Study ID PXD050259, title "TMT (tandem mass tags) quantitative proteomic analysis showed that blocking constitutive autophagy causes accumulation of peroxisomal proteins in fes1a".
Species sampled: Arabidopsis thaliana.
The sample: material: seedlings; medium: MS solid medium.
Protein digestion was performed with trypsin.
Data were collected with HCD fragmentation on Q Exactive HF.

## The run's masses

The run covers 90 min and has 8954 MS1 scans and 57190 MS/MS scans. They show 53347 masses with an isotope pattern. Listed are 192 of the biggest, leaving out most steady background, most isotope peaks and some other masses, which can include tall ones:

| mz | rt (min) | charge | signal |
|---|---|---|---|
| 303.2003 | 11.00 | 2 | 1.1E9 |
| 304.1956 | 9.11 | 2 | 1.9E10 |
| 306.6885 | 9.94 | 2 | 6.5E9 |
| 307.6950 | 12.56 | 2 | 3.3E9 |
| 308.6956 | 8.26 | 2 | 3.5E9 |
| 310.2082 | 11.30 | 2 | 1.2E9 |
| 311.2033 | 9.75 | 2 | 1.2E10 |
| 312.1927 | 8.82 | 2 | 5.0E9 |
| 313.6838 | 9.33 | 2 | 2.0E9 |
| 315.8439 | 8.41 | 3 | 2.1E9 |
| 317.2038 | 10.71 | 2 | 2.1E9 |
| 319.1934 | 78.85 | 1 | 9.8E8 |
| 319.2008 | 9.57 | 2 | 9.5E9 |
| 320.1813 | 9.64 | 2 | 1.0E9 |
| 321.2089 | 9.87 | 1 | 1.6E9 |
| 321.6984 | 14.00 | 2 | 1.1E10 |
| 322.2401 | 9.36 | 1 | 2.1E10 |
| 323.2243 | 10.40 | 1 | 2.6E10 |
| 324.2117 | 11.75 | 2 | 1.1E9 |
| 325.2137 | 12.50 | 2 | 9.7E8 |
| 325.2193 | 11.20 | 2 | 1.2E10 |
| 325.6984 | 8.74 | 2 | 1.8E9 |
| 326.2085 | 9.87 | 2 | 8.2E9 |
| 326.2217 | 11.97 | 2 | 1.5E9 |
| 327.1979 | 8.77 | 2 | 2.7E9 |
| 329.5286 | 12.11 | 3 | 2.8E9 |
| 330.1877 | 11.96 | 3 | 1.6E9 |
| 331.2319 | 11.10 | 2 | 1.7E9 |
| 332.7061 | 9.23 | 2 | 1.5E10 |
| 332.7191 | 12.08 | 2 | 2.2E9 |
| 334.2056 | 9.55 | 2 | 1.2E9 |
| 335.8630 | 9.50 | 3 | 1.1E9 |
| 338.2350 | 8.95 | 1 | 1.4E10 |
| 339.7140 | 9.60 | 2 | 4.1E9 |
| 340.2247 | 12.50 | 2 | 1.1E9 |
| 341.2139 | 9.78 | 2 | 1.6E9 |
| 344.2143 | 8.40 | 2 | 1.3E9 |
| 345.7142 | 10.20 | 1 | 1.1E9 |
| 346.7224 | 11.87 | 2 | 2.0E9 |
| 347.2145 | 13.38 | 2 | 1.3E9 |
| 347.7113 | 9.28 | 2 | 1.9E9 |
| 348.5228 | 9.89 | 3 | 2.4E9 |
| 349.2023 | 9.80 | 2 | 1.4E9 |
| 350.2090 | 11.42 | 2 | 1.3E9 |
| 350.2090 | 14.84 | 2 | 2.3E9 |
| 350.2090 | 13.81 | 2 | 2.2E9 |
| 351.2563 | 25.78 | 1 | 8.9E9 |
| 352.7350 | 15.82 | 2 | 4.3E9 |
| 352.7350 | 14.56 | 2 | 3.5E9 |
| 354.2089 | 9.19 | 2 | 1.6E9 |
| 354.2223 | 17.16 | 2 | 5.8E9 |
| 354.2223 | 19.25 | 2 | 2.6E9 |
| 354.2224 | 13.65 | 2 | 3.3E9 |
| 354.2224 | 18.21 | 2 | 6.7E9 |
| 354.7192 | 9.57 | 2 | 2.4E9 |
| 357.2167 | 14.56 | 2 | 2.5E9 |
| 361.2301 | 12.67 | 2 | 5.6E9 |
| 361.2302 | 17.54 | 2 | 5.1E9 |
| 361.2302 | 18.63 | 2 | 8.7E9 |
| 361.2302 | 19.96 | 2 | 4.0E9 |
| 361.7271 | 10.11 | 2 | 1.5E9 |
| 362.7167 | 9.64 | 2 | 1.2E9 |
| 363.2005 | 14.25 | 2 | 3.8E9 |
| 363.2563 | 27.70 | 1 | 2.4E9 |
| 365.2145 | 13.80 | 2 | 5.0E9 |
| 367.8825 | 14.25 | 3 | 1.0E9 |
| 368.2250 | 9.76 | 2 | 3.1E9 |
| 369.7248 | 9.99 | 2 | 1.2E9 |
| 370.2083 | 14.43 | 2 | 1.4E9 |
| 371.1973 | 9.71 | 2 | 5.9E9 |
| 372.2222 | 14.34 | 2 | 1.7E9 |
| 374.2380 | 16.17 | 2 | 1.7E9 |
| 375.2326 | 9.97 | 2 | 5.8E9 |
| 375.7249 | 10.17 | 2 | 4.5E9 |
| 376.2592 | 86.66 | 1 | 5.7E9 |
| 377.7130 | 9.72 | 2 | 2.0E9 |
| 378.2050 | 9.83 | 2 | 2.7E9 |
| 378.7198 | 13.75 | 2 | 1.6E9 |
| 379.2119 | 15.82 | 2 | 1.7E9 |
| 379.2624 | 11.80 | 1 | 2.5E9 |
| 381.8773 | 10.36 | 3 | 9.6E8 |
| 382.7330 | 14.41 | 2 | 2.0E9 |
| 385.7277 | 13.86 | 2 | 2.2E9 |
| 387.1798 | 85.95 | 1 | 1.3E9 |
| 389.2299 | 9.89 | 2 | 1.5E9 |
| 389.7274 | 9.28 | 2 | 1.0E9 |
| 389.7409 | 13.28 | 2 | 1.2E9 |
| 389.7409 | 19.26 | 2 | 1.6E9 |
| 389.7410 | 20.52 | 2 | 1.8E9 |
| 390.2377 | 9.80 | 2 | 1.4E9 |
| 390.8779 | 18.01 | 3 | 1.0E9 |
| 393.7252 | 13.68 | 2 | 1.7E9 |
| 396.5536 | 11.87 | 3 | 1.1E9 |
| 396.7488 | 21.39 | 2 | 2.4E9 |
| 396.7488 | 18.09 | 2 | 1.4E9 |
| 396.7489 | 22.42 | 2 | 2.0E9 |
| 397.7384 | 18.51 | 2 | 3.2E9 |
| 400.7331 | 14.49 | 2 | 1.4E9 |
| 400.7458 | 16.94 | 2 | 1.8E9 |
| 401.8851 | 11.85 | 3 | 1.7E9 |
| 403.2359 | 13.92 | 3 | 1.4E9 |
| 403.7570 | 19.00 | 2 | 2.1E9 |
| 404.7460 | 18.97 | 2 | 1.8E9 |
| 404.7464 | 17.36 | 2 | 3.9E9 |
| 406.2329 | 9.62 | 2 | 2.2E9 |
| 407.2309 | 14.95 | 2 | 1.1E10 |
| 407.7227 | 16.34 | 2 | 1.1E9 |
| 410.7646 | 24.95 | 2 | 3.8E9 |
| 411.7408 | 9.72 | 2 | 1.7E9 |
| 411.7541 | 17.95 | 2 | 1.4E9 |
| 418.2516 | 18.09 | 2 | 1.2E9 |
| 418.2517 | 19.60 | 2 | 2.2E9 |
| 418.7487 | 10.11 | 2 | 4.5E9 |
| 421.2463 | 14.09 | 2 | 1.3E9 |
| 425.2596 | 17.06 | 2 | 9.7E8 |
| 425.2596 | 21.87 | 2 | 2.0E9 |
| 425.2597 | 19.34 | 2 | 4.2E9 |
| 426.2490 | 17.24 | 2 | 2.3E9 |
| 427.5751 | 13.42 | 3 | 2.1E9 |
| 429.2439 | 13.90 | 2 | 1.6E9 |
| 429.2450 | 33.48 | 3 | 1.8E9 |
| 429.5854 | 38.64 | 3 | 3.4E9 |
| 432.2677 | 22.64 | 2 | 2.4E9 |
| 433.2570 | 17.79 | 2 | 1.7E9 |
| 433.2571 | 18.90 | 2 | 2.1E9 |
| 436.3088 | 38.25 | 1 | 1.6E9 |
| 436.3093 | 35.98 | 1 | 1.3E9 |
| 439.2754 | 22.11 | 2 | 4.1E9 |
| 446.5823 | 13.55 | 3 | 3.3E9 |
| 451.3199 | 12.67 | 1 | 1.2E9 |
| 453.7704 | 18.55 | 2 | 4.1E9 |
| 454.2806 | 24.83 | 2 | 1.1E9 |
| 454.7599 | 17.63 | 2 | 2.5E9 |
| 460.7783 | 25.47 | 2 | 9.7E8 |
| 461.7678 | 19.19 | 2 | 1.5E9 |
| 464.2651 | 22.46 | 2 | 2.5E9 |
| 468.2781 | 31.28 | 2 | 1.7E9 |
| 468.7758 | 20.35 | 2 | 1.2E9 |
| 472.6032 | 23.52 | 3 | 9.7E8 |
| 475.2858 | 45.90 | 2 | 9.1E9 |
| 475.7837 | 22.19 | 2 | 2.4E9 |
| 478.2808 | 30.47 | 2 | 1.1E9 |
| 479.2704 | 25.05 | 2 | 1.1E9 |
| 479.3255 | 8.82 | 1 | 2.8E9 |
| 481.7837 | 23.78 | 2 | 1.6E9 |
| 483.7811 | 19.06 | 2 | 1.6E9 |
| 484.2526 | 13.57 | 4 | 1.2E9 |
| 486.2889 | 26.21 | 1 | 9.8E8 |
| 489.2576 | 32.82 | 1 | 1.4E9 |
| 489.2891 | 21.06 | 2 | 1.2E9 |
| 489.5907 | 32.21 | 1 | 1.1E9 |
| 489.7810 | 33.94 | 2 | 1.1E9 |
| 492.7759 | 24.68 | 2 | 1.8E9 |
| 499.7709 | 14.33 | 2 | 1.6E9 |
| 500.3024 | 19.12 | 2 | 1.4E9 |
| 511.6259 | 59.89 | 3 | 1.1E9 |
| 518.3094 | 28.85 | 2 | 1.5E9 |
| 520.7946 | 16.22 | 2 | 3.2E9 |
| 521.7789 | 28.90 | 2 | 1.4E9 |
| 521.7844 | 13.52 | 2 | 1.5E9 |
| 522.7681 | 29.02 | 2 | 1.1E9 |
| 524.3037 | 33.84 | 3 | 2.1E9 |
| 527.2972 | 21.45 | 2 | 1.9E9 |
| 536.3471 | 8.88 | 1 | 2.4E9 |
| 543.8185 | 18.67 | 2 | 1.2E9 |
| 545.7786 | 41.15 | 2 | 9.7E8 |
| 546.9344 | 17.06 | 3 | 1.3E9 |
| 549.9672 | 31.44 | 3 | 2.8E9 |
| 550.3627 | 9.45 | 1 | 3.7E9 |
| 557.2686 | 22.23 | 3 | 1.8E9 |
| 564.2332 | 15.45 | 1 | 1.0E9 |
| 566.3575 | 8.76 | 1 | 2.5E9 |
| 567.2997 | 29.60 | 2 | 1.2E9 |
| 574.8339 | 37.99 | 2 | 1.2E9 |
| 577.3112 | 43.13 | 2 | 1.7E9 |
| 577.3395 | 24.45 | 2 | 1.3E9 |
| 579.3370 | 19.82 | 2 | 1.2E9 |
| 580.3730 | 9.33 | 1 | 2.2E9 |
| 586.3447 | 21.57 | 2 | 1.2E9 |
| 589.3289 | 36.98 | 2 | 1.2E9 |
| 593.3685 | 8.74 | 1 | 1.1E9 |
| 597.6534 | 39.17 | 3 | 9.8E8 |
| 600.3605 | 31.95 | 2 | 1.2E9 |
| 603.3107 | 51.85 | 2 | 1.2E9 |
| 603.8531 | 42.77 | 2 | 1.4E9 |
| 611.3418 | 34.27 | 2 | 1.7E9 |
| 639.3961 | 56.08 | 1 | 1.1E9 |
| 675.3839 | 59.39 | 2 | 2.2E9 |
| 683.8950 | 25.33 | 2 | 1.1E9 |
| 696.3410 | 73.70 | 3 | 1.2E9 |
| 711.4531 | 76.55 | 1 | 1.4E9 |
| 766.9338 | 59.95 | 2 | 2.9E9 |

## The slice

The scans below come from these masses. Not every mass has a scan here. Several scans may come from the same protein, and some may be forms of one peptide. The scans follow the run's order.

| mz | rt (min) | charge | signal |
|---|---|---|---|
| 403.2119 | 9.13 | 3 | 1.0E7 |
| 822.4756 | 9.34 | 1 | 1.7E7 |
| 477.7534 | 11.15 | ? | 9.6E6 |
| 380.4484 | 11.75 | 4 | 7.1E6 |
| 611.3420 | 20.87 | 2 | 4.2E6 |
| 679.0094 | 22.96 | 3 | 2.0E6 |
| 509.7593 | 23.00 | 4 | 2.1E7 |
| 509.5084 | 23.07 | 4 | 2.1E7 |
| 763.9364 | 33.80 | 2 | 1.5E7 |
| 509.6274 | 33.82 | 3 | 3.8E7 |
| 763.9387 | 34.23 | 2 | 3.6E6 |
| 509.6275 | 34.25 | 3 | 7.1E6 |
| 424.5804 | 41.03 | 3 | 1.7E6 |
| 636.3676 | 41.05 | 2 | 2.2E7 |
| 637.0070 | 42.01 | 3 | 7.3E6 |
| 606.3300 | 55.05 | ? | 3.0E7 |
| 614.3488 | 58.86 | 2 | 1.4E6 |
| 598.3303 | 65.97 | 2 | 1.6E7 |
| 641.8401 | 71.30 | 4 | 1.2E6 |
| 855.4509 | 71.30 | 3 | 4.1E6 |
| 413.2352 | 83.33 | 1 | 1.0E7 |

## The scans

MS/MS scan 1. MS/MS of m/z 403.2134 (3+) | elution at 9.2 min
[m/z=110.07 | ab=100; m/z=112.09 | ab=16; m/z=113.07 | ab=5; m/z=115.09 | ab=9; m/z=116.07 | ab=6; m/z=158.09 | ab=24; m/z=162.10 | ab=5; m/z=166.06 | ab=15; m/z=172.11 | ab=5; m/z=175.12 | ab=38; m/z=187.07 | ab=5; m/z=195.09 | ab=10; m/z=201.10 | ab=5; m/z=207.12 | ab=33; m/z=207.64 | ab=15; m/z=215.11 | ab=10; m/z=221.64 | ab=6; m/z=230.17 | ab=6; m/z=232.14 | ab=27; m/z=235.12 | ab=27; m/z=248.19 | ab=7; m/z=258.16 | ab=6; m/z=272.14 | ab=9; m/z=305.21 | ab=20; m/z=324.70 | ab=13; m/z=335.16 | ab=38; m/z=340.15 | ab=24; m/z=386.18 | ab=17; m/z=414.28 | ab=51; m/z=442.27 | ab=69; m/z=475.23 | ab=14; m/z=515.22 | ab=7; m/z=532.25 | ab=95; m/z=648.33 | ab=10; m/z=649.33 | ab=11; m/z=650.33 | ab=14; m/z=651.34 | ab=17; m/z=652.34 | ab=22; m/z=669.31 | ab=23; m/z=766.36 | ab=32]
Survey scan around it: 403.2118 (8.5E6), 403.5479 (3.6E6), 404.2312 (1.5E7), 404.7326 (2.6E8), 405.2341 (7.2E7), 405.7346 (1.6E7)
Hits:
1) [TMTpro]-HPHGGGEGR (99%)
Matched peaks: 110.07 = immonium H, 112.09 = immonium R-17, 158.09 = y1-17, 175.12 = y1, 187.07 = int. GE, 195.09 = int. HG, 207.12 = int. PH-28, 215.11 = y2-17, 221.64 = b1(2+), 232.14 = y2, 235.12 = int. PH, 305.21 = tag ion, 335.16 = y7(2+), 414.28 = a1, 442.27 = b1, 475.23 = y5, 515.22 = y6-17, 532.25 = y6, 669.31 = y7, 766.36 = y8

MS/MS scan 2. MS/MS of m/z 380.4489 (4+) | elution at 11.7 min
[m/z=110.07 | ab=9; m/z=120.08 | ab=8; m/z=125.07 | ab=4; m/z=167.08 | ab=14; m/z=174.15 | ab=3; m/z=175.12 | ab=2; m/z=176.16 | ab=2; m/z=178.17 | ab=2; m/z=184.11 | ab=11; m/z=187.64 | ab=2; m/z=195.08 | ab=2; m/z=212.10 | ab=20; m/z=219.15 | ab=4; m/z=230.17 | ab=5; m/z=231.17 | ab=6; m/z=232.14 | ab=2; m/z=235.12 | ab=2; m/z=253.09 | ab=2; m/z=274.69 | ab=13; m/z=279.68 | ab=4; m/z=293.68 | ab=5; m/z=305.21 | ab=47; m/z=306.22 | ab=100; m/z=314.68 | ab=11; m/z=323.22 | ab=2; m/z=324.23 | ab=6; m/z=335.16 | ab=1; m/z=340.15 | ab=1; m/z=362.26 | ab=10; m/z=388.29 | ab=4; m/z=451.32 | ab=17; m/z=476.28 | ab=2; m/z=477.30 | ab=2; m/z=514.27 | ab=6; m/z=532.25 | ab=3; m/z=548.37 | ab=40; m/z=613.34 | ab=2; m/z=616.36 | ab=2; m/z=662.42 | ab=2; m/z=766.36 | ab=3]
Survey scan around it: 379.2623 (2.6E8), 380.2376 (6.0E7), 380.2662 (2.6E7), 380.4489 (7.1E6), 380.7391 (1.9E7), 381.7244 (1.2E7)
Against scan 1, the neutral mass is about 311.15 Da heavier. Shared peaks include scan 1's y1, y2, y6, y7(2+) and y8.
Hits:
1) [TMTpro]-PVDHPHGGGEGR (90%)
Matched peaks: 110.07 = immonium H, 175.12 = y1, 232.14 = y2, 305.21 = tag ion, 335.16 = y7(2+), 340.15 = y10(3+), 532.25 = y6, 616.36 = b3, 766.36 = y8

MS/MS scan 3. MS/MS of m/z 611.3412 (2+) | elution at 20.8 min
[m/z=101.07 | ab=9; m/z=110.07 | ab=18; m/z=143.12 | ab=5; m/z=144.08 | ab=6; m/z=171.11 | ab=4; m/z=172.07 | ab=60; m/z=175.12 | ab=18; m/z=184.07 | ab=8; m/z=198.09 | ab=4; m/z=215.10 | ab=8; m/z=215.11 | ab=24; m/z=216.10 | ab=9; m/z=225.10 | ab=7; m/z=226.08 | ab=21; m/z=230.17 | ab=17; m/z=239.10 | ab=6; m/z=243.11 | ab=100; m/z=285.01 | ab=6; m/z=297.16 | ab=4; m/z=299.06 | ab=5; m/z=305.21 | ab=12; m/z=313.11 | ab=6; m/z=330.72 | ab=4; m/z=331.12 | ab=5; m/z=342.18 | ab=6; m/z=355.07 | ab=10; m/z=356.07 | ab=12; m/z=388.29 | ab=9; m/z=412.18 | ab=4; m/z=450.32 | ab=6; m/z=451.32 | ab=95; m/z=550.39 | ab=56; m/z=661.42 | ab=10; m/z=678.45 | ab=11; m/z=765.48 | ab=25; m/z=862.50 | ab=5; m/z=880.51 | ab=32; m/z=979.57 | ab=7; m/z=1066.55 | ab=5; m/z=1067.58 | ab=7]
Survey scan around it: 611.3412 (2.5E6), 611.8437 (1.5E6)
Hits:
1) NGAVDSQVK[TMTpro] (99%)
Matched peaks: 101.07 = immonium Q, 143.12 = int. AV-28, 144.08 = a2, 171.11 = int. AV, 172.07 = b2, 198.09 = int. SQ-18, 215.10 = int. VD, 215.11 = a3, 216.10 = int. SQ, 225.10 = b3-18, 226.08 = b3-17, 243.11 = b3, 305.21 = tag ion, 313.11 = int. DSQ-18, 331.12 = int. DSQ, 342.18 = b4, 451.32 = y1, 550.39 = y2, 661.42 = y3-17, 678.45 = y3, 765.48 = y4, 862.50 = y5-18, 880.51 = y5, 979.57 = y6

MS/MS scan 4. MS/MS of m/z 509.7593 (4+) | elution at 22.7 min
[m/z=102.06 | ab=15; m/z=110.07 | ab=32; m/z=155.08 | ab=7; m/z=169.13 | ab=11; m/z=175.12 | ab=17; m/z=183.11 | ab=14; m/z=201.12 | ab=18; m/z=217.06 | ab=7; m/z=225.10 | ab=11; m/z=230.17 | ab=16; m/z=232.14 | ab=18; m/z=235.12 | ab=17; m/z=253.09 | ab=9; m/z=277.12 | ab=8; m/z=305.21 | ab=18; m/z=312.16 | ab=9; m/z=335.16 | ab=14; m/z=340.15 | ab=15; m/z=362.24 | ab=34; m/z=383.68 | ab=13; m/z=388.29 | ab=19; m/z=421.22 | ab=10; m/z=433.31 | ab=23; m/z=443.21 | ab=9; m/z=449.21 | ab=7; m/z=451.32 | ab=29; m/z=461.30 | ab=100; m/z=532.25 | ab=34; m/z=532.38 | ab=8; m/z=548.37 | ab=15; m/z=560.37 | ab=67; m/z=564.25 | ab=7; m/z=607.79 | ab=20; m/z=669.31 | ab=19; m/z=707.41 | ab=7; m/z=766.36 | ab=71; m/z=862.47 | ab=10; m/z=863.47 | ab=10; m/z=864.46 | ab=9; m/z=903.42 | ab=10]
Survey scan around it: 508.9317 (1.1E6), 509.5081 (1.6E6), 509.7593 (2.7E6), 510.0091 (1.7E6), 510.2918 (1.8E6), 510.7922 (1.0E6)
Hits:
1) [TMTpro]-GVVM[Oxidation]NPVDHPHGGGEGR with an M+1 precursor (99%)
Matched peaks: 102.06 = immonium E, 110.07 = immonium H, 175.12 = y1, 225.10 = int. DH-28, 232.14 = y2, 235.12 = int. HP, 253.09 = int. DH, 305.21 = tag ion, 312.16 = int. PVD, 335.16 = y7(2+), 340.15 = y10(3+), 362.24 = b1, 383.68 = y8(2+), 433.31 = a2, 443.21 = y9-18(2+), 449.21 = int. PVDH, 461.30 = b2, 532.25 = y6, 532.38 = a3, 560.37 = b3, 607.79 = y12(2+), 669.31 = y7, 707.41 = b4, 766.36 = y8, 903.42 = y9

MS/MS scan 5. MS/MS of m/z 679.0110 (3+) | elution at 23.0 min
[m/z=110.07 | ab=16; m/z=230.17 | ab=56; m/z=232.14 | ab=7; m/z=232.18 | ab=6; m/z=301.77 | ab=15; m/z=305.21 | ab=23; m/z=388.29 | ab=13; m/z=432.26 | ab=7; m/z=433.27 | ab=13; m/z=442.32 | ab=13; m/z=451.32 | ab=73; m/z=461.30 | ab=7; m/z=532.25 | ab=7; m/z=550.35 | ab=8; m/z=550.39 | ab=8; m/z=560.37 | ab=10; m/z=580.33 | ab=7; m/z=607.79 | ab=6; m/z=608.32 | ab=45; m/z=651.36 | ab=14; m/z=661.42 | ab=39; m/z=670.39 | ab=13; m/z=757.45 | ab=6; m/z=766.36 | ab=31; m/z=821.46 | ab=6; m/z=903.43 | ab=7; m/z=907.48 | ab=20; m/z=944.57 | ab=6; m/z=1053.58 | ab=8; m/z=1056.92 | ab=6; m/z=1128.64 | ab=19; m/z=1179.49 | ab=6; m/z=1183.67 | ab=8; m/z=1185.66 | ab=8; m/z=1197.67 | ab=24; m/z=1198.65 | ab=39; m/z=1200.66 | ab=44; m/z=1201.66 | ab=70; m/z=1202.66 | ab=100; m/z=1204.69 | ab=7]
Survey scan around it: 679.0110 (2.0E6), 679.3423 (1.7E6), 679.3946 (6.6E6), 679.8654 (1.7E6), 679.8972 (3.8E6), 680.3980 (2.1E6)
Relative to scan 2, the neutral mass is about 516.24 Da heavier. The peaks in common include that scan's y2, y6 and y8.
Hits:
1) [TMTpro]-GVVM[Oxidation]NPVDHPHGGGEGR (90%)
Matched peaks: 110.07 = immonium H, 232.14 = y2, 305.21 = tag ion, 461.30 = b2, 532.25 = y6, 560.37 = b3, 607.79 = y12(2+), 757.45 = b5-64, 766.36 = y8, 821.46 = b5, 903.43 = y9

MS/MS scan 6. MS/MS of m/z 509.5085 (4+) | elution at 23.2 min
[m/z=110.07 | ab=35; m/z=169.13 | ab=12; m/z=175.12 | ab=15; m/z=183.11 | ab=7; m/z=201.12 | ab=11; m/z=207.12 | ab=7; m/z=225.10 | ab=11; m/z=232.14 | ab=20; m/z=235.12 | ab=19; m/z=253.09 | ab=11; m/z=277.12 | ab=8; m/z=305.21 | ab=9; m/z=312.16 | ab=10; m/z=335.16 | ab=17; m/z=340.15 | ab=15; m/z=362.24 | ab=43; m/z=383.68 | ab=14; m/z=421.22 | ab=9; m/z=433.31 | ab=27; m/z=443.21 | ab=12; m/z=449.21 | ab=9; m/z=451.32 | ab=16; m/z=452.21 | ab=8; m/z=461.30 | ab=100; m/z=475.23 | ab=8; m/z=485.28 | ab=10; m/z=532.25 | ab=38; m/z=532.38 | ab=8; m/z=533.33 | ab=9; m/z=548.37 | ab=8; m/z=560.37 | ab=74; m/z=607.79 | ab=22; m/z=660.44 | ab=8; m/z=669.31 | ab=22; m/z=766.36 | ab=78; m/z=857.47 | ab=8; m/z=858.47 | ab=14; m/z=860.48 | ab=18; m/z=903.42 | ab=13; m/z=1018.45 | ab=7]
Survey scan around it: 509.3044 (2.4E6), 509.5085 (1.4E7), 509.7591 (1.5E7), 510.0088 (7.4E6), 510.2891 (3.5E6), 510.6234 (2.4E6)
The same neutral mass as scan 5, in a different charge state and at about the same time. Recurring here: scan 5's b2, b3, y2, y6, y8, y9 and y12(2+).
Hits:
1) [TMTpro]-GVVM[Oxidation]NPVDHPHGGGEGR (99%)
Matched peaks: 110.07 = immonium H, 175.12 = y1, 207.12 = int. HP-28, 225.10 = int. DH-28, 232.14 = y2, 235.12 = int. HP, 253.09 = int. DH, 305.21 = tag ion, 312.16 = int. PVD, 335.16 = y7(2+), 362.24 = b1, 383.68 = y8(2+), 433.31 = a2, 443.21 = y9-18(2+), 449.21 = int. PVDH, 452.21 = y9(2+), 461.30 = b2, 475.23 = y5, 532.25 = y6, 532.38 = a3, 560.37 = b3, 607.79 = y12(2+), 669.31 = y7, 766.36 = y8, 903.42 = y9, 1018.45 = y10

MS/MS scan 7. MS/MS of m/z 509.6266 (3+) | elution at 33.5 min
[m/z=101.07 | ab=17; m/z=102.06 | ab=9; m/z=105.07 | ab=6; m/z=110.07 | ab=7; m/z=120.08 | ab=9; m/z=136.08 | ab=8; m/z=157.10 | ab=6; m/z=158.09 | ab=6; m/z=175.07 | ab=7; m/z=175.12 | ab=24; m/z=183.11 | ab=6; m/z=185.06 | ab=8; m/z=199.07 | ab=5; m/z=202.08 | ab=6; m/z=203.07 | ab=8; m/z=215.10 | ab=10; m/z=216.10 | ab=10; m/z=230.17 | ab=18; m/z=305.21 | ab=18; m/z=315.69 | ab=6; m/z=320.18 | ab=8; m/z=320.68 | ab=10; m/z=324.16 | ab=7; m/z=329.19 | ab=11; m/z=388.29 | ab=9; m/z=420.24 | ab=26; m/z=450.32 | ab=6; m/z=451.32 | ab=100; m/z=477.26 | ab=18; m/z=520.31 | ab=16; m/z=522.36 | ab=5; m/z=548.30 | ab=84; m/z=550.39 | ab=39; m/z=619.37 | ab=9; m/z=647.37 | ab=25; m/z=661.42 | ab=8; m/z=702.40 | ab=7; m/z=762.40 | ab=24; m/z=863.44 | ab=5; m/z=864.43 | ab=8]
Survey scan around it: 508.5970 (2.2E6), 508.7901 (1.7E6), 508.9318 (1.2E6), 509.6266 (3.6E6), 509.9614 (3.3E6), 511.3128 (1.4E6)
Against scan 3, this peptide measures about 305.19 Da heavier. Recurring here: that scan's y1 and y2. Moved by the same mass: scan 3's b2 to 477.26, b3 to 548.30, b4 to 647.37.
Hits:
1) [TMTpro]-N[Deamidated]GAVDSQVK[TMTpro] (99%)
Matched peaks: 101.07 = immonium Q, 175.07 = int. DS-28, 185.06 = int. DS-18, 203.07 = int. DS, 215.10 = int. VD, 216.10 = int. SQ, 305.21 = tag ion, 420.24 = b1, 451.32 = y1, 477.26 = b2, 520.31 = a3, 548.30 = b3, 550.39 = y2, 619.37 = a4, 647.37 = b4, 661.42 = y3-17, 762.40 = b5

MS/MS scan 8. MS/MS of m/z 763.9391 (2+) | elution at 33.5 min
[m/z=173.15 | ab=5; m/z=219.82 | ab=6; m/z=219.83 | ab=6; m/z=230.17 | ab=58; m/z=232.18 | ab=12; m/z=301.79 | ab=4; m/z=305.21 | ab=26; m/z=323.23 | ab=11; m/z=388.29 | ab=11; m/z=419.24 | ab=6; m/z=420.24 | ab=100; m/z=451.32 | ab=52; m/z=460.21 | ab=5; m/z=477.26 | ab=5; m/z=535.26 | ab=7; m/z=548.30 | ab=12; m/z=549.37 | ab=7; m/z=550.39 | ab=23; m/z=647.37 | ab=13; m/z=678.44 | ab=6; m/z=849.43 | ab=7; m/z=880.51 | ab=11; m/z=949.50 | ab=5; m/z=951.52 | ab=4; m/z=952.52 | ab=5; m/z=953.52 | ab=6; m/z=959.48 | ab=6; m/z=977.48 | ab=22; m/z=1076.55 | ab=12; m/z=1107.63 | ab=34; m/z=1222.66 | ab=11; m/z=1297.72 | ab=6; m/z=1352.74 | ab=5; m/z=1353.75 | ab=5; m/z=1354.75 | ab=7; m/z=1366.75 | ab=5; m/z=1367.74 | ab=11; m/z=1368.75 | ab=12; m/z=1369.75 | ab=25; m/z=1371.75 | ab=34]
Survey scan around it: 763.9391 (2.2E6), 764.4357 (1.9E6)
Same neutral mass as scan 7, in a different charge state and at about the same time. Recurring here: scan 7's b1, b2, b3, b4, y1 and y2.
Hits:
1) [TMTpro]-N[Deamidated]GAVDSQVK[TMTpro] (99%)
Matched peaks: 305.21 = tag ion, 420.24 = b1, 451.32 = y1, 477.26 = b2, 548.30 = b3, 550.39 = y2, 647.37 = b4, 678.44 = y3, 849.43 = b6, 880.51 = y5, 959.48 = b7-18, 977.48 = b7, 1076.55 = b8, 1107.63 = y8

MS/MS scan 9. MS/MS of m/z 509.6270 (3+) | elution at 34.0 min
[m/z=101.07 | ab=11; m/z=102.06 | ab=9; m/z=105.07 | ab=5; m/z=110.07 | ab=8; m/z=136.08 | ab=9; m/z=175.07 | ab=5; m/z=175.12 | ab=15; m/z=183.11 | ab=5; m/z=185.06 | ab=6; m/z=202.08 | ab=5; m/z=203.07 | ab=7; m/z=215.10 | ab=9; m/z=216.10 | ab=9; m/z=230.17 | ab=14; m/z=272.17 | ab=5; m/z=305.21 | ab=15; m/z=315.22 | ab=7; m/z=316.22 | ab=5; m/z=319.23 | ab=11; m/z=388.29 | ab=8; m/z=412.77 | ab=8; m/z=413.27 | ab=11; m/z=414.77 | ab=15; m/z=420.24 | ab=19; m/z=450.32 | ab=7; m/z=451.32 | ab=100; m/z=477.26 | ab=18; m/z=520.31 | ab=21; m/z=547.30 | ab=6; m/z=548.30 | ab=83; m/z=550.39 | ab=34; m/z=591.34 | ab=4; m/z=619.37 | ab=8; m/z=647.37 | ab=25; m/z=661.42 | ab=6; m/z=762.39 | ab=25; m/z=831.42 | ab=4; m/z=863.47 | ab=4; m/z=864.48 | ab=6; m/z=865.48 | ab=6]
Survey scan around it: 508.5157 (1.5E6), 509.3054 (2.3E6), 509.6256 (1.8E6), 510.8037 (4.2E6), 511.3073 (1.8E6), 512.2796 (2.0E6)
Same precursor as scan 7. The peaks in common include scan 7's b1, b2, b3, b4, b5, y1 and y2.
Hits:
1) [TMTpro]-N[Deamidated]GAVDSQVK[TMTpro] (99%)
Matched peaks: 101.07 = immonium Q, 175.07 = int. DS-28, 185.06 = int. DS-18, 203.07 = int. DS, 215.10 = int. VD, 216.10 = int. SQ, 305.21 = tag ion, 420.24 = b1, 451.32 = y1, 477.26 = b2, 520.31 = a3, 548.30 = b3, 550.39 = y2, 619.37 = a4, 647.37 = b4, 661.42 = y3-17, 762.39 = b5, 831.42 = b6-18, 863.47 = y5-17

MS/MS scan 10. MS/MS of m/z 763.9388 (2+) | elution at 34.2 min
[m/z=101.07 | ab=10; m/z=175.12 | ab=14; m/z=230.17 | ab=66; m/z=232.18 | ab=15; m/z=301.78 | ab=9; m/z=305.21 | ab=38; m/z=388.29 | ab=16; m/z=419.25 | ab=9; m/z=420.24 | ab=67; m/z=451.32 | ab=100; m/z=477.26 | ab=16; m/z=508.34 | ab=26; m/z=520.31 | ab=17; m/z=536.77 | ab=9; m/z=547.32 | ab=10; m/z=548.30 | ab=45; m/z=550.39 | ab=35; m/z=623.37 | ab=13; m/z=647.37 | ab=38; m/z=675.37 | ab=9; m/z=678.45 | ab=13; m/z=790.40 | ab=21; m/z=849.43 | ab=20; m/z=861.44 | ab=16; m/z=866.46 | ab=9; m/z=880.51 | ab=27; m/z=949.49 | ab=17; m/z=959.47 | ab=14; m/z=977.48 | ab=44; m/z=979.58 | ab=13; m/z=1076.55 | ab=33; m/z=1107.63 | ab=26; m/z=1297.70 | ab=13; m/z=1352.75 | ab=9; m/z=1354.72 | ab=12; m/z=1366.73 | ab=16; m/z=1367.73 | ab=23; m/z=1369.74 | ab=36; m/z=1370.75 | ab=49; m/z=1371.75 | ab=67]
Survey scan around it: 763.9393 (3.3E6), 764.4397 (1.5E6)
Same precursor as scan 8. The peaks in common include scan 8's b6, b7, b8, y1, y2, y3, y5 and y8.
Hits:
1) [TMTpro]-N[Deamidated]GAVDSQVK[TMTpro] (99%)
Matched peaks: 101.07 = immonium Q, 305.21 = tag ion, 420.24 = b1, 451.32 = y1, 477.26 = b2, 520.31 = a3, 548.30 = b3, 550.39 = y2, 647.37 = b4, 678.45 = y3, 849.43 = b6, 880.51 = y5, 949.49 = a7, 959.47 = b7-18, 977.48 = b7, 979.58 = y6, 1076.55 = b8, 1107.63 = y8

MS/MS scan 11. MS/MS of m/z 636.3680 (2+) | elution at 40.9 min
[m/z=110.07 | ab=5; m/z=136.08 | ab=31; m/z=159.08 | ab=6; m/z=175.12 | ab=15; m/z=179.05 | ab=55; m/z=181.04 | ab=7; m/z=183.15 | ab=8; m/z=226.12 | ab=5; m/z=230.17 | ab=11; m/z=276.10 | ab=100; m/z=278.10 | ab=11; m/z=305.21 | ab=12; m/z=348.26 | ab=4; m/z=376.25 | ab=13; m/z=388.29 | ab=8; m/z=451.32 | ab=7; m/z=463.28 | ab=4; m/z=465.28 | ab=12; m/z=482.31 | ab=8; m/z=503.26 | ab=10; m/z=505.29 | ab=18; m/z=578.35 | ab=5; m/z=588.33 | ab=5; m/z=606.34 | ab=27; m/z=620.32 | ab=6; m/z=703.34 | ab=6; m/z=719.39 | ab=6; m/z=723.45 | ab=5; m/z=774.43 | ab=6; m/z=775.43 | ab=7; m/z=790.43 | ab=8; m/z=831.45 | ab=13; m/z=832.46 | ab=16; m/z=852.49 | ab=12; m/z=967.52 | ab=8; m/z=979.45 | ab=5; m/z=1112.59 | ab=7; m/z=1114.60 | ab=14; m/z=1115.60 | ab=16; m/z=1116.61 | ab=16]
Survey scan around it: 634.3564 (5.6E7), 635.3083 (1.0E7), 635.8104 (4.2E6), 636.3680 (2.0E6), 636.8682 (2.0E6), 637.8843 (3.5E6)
Hits:
1) [TMTpro]-DEAVAPPLR (90%)
Matched peaks: 175.12 = y1, 305.21 = tag ion, 465.28 = y4-17, 482.31 = y4, 620.32 = b3, 719.39 = b4, 723.45 = y7, 790.43 = b5, 852.49 = y8

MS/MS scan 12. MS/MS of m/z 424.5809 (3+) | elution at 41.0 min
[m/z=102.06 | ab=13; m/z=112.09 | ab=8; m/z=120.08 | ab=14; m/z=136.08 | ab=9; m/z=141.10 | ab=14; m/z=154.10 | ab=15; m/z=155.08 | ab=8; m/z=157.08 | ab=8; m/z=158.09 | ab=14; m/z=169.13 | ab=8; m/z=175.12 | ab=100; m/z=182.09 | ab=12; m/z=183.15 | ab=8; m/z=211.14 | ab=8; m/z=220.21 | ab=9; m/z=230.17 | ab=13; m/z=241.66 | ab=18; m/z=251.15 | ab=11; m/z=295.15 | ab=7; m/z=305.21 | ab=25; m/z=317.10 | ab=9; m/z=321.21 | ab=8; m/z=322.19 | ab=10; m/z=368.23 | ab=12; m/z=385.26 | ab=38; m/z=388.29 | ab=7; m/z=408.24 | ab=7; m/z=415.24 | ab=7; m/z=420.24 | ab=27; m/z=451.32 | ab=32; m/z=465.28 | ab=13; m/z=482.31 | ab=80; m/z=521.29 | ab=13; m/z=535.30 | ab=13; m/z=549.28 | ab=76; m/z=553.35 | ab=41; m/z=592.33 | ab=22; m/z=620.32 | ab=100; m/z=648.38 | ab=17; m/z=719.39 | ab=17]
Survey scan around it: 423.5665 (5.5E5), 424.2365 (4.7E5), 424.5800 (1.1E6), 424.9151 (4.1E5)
Same neutral mass as scan 11, in a different charge state and at about the same time. Shared peaks include that scan's b3, b4, y1 and y4.
Hits:
1) [TMTpro]-DEAVAPPLR (99%)
Matched peaks: 102.06 = immonium E, 112.09 = immonium R-17, 158.09 = y1-17, 175.12 = y1, 183.15 = int. PL-28, 211.14 = int. PL, 241.66 = y4(2+), 305.21 = tag ion, 368.23 = y3-17, 385.26 = y3, 420.24 = b1, 465.28 = y4-17, 482.31 = y4, 521.29 = a2, 549.28 = b2, 553.35 = y5, 592.33 = a3, 620.32 = b3, 719.39 = b4

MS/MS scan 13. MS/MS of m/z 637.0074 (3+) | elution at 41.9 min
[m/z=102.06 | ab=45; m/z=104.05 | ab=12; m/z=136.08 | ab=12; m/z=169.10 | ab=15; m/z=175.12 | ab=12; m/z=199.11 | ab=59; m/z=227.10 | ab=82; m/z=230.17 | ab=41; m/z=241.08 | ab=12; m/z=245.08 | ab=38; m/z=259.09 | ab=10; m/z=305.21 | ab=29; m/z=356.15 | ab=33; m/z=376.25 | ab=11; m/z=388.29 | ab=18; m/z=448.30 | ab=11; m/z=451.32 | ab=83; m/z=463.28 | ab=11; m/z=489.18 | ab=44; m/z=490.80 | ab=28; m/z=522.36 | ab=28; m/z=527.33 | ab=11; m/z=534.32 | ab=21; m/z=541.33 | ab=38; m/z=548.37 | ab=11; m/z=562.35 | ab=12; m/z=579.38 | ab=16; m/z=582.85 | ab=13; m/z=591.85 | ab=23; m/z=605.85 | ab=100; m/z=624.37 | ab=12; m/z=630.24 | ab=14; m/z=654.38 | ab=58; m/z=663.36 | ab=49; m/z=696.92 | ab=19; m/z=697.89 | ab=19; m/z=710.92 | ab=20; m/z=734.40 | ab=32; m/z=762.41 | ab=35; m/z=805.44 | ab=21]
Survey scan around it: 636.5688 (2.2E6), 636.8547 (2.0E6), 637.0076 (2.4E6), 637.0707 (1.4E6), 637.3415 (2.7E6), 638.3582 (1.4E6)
Hits:
1) [TMTpro]-K[TMTpro]SAGEEPLPEED (80%)
Matched peaks: 102.06 = immonium E, 245.08 = y2-18, 305.21 = tag ion, 356.15 = int. EEP, 448.30 = b3(2+), 489.18 = y4, 541.33 = b5(2+), 605.85 = b6(2+), 654.38 = b7(2+), 710.92 = b8(2+)

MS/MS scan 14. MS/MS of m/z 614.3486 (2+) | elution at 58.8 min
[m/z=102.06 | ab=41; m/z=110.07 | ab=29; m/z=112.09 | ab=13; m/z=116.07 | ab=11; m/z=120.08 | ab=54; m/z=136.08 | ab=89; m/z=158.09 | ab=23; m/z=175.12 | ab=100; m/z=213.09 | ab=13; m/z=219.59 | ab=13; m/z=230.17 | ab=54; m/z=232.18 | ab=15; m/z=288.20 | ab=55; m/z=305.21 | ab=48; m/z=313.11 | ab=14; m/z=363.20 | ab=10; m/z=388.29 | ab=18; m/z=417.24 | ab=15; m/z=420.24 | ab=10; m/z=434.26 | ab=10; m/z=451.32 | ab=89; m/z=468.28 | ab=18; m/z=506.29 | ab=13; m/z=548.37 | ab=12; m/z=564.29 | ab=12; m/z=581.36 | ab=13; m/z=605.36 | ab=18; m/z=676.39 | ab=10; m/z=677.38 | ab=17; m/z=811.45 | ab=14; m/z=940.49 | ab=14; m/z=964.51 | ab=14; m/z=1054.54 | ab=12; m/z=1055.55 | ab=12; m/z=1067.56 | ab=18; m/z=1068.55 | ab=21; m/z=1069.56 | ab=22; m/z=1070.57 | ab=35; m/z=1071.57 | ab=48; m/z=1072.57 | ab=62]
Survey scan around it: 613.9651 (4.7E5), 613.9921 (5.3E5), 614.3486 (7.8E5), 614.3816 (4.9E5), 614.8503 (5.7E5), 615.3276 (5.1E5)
Hits:
1) [TMTpro]-YLTEELR (98%)
Matched peaks: 102.06 = immonium E, 112.09 = immonium R-17, 136.08 = immonium Y, 158.09 = y1-17, 175.12 = y1, 288.20 = y2, 305.21 = tag ion, 417.24 = y3, 468.28 = b1, 581.36 = b2, 811.45 = b4, 940.49 = b5

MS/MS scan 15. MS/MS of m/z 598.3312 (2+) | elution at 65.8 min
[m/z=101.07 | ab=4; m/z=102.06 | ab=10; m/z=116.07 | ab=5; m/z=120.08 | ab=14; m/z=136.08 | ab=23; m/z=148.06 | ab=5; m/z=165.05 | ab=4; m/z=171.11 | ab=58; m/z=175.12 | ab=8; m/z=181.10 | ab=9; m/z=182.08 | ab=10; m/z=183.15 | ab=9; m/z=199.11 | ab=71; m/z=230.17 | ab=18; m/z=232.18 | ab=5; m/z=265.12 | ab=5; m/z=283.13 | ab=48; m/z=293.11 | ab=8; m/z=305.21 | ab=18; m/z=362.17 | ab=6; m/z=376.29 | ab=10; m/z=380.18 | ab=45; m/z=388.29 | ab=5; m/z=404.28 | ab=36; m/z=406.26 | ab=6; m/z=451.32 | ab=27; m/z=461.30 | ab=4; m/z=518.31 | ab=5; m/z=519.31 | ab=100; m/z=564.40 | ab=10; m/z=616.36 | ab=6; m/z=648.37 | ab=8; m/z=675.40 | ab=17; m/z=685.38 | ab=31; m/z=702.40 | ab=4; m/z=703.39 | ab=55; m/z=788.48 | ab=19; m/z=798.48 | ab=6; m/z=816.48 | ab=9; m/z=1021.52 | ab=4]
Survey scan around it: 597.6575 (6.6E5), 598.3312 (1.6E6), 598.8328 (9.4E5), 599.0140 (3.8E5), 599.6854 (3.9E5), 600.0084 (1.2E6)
Hits:
1) [TMTpro]-VDPSIPTY (95%)
Matched peaks: 136.08 = immonium Y, 171.11 = int. PT-28, 181.10 = int. PT-18, 182.08 = y1, 199.11 = int. PT, 265.12 = y2-18, 283.13 = y2, 305.21 = tag ion, 362.17 = y3-18, 376.29 = a1, 380.18 = y3, 404.28 = b1, 519.31 = b2, 616.36 = b3, 675.40 = a4, 685.38 = b4-18, 703.39 = b4, 788.48 = a5, 816.48 = b5

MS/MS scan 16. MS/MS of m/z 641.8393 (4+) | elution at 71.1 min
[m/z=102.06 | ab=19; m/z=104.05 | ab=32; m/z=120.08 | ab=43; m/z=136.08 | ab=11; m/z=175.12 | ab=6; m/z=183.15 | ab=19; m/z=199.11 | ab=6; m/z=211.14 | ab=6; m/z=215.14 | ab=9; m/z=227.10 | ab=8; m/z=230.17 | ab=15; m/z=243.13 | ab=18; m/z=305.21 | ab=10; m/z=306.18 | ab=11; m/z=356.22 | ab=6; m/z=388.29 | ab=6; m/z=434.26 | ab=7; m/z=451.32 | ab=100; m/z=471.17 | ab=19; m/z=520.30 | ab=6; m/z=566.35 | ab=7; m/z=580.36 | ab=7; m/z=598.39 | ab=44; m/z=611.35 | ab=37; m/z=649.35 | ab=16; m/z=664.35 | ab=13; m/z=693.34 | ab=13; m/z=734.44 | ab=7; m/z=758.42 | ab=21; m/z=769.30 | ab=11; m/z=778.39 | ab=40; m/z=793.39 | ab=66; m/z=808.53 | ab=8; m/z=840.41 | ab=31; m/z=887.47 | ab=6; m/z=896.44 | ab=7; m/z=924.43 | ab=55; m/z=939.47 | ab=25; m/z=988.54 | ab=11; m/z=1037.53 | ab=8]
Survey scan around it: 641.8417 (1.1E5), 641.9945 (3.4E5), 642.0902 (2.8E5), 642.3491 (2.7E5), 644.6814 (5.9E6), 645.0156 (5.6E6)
Hits:
1) [TMTpro]-SAGEEPLPEEDPSNPIFK[TMTpro] (90%)
Matched peaks: 102.06 = immonium E, 120.08 = immonium F, 305.21 = tag ion, 451.32 = y1, 471.17 = int. PEED, 520.30 = b3, 598.39 = y2, 649.35 = b4, 778.39 = b5, 808.53 = y4
Probably co-isolated: [TMTpro]-ETEEMLEFC[Carbamidomethyl]K[TMTpro] (3+), giving 611.35 = y2, 664.35 = b3, 758.42 = y3, 793.39 = b4, 924.43 = b5

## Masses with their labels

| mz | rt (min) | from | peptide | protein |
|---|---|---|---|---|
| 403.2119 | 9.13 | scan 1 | [TMTpro]-HPHGGGEGR | rpl2-A |
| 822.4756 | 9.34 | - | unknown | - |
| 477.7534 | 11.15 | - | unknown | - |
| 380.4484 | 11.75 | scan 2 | [TMTpro]-PVDHPHGGGEGR | rpl2-A |
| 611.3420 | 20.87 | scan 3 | NGAVDSQVK[TMTpro] | rpl2-A |
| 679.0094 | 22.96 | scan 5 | [TMTpro]-GVVM[Oxidation]NPVDHPHGGGEGR | rpl2-A |
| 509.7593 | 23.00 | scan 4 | [TMTpro]-GVVM[Oxidation]NPVDHPHGGGEGR with an M+1 precursor | rpl2-A |
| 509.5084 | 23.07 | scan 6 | [TMTpro]-GVVM[Oxidation]NPVDHPHGGGEGR | rpl2-A |
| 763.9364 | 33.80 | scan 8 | [TMTpro]-N[Deamidated]GAVDSQVK[TMTpro] | rpl2-A |
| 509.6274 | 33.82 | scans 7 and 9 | [TMTpro]-N[Deamidated]GAVDSQVK[TMTpro] | rpl2-A |
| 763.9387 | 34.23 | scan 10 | [TMTpro]-N[Deamidated]GAVDSQVK[TMTpro] | rpl2-A |
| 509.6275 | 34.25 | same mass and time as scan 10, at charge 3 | [TMTpro]-N[Deamidated]GAVDSQVK[TMTpro] | rpl2-A |
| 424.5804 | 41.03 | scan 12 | [TMTpro]-DEAVAPPLR | TIF3H1 |
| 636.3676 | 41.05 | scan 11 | [TMTpro]-DEAVAPPLR | TIF3H1 |
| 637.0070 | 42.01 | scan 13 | [TMTpro]-K[TMTpro]SAGEEPLPEED (uncertain) | TIF3H1, if the peptide is right |
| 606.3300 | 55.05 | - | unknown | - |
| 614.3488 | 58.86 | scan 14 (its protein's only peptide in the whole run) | [TMTpro]-YLTEELR | DPB2 (rests on one peptide) |
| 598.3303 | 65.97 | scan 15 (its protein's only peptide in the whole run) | [TMTpro]-VDPSIPTY | At5g19370 (rests on one peptide) |
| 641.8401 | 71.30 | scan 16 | [TMTpro]-SAGEEPLPEEDPSNPIFK[TMTpro] | TIF3H1 |
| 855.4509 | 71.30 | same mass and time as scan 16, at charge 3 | [TMTpro]-SAGEEPLPEEDPSNPIFK[TMTpro] | TIF3H1 |
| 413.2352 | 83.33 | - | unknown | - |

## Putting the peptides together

- Scans 1, 2, 3, 4, 5, 6, 7, 8, 9 and 10: 4 peptides of Large ribosomal subunit protein uL2cz/uL2cy (rpl2-A, P56791). These scans cover residues 15-23 and 220-236 of its 274 residues.
- Scans 11, 12 and 16: 2 peptides of Eukaryotic translation initiation factor 3 subunit H (TIF3H1, Q9C5Z2). These scans cover residues 15-23 and 276-293 of its 337 residues. Scan 13 may belong here too.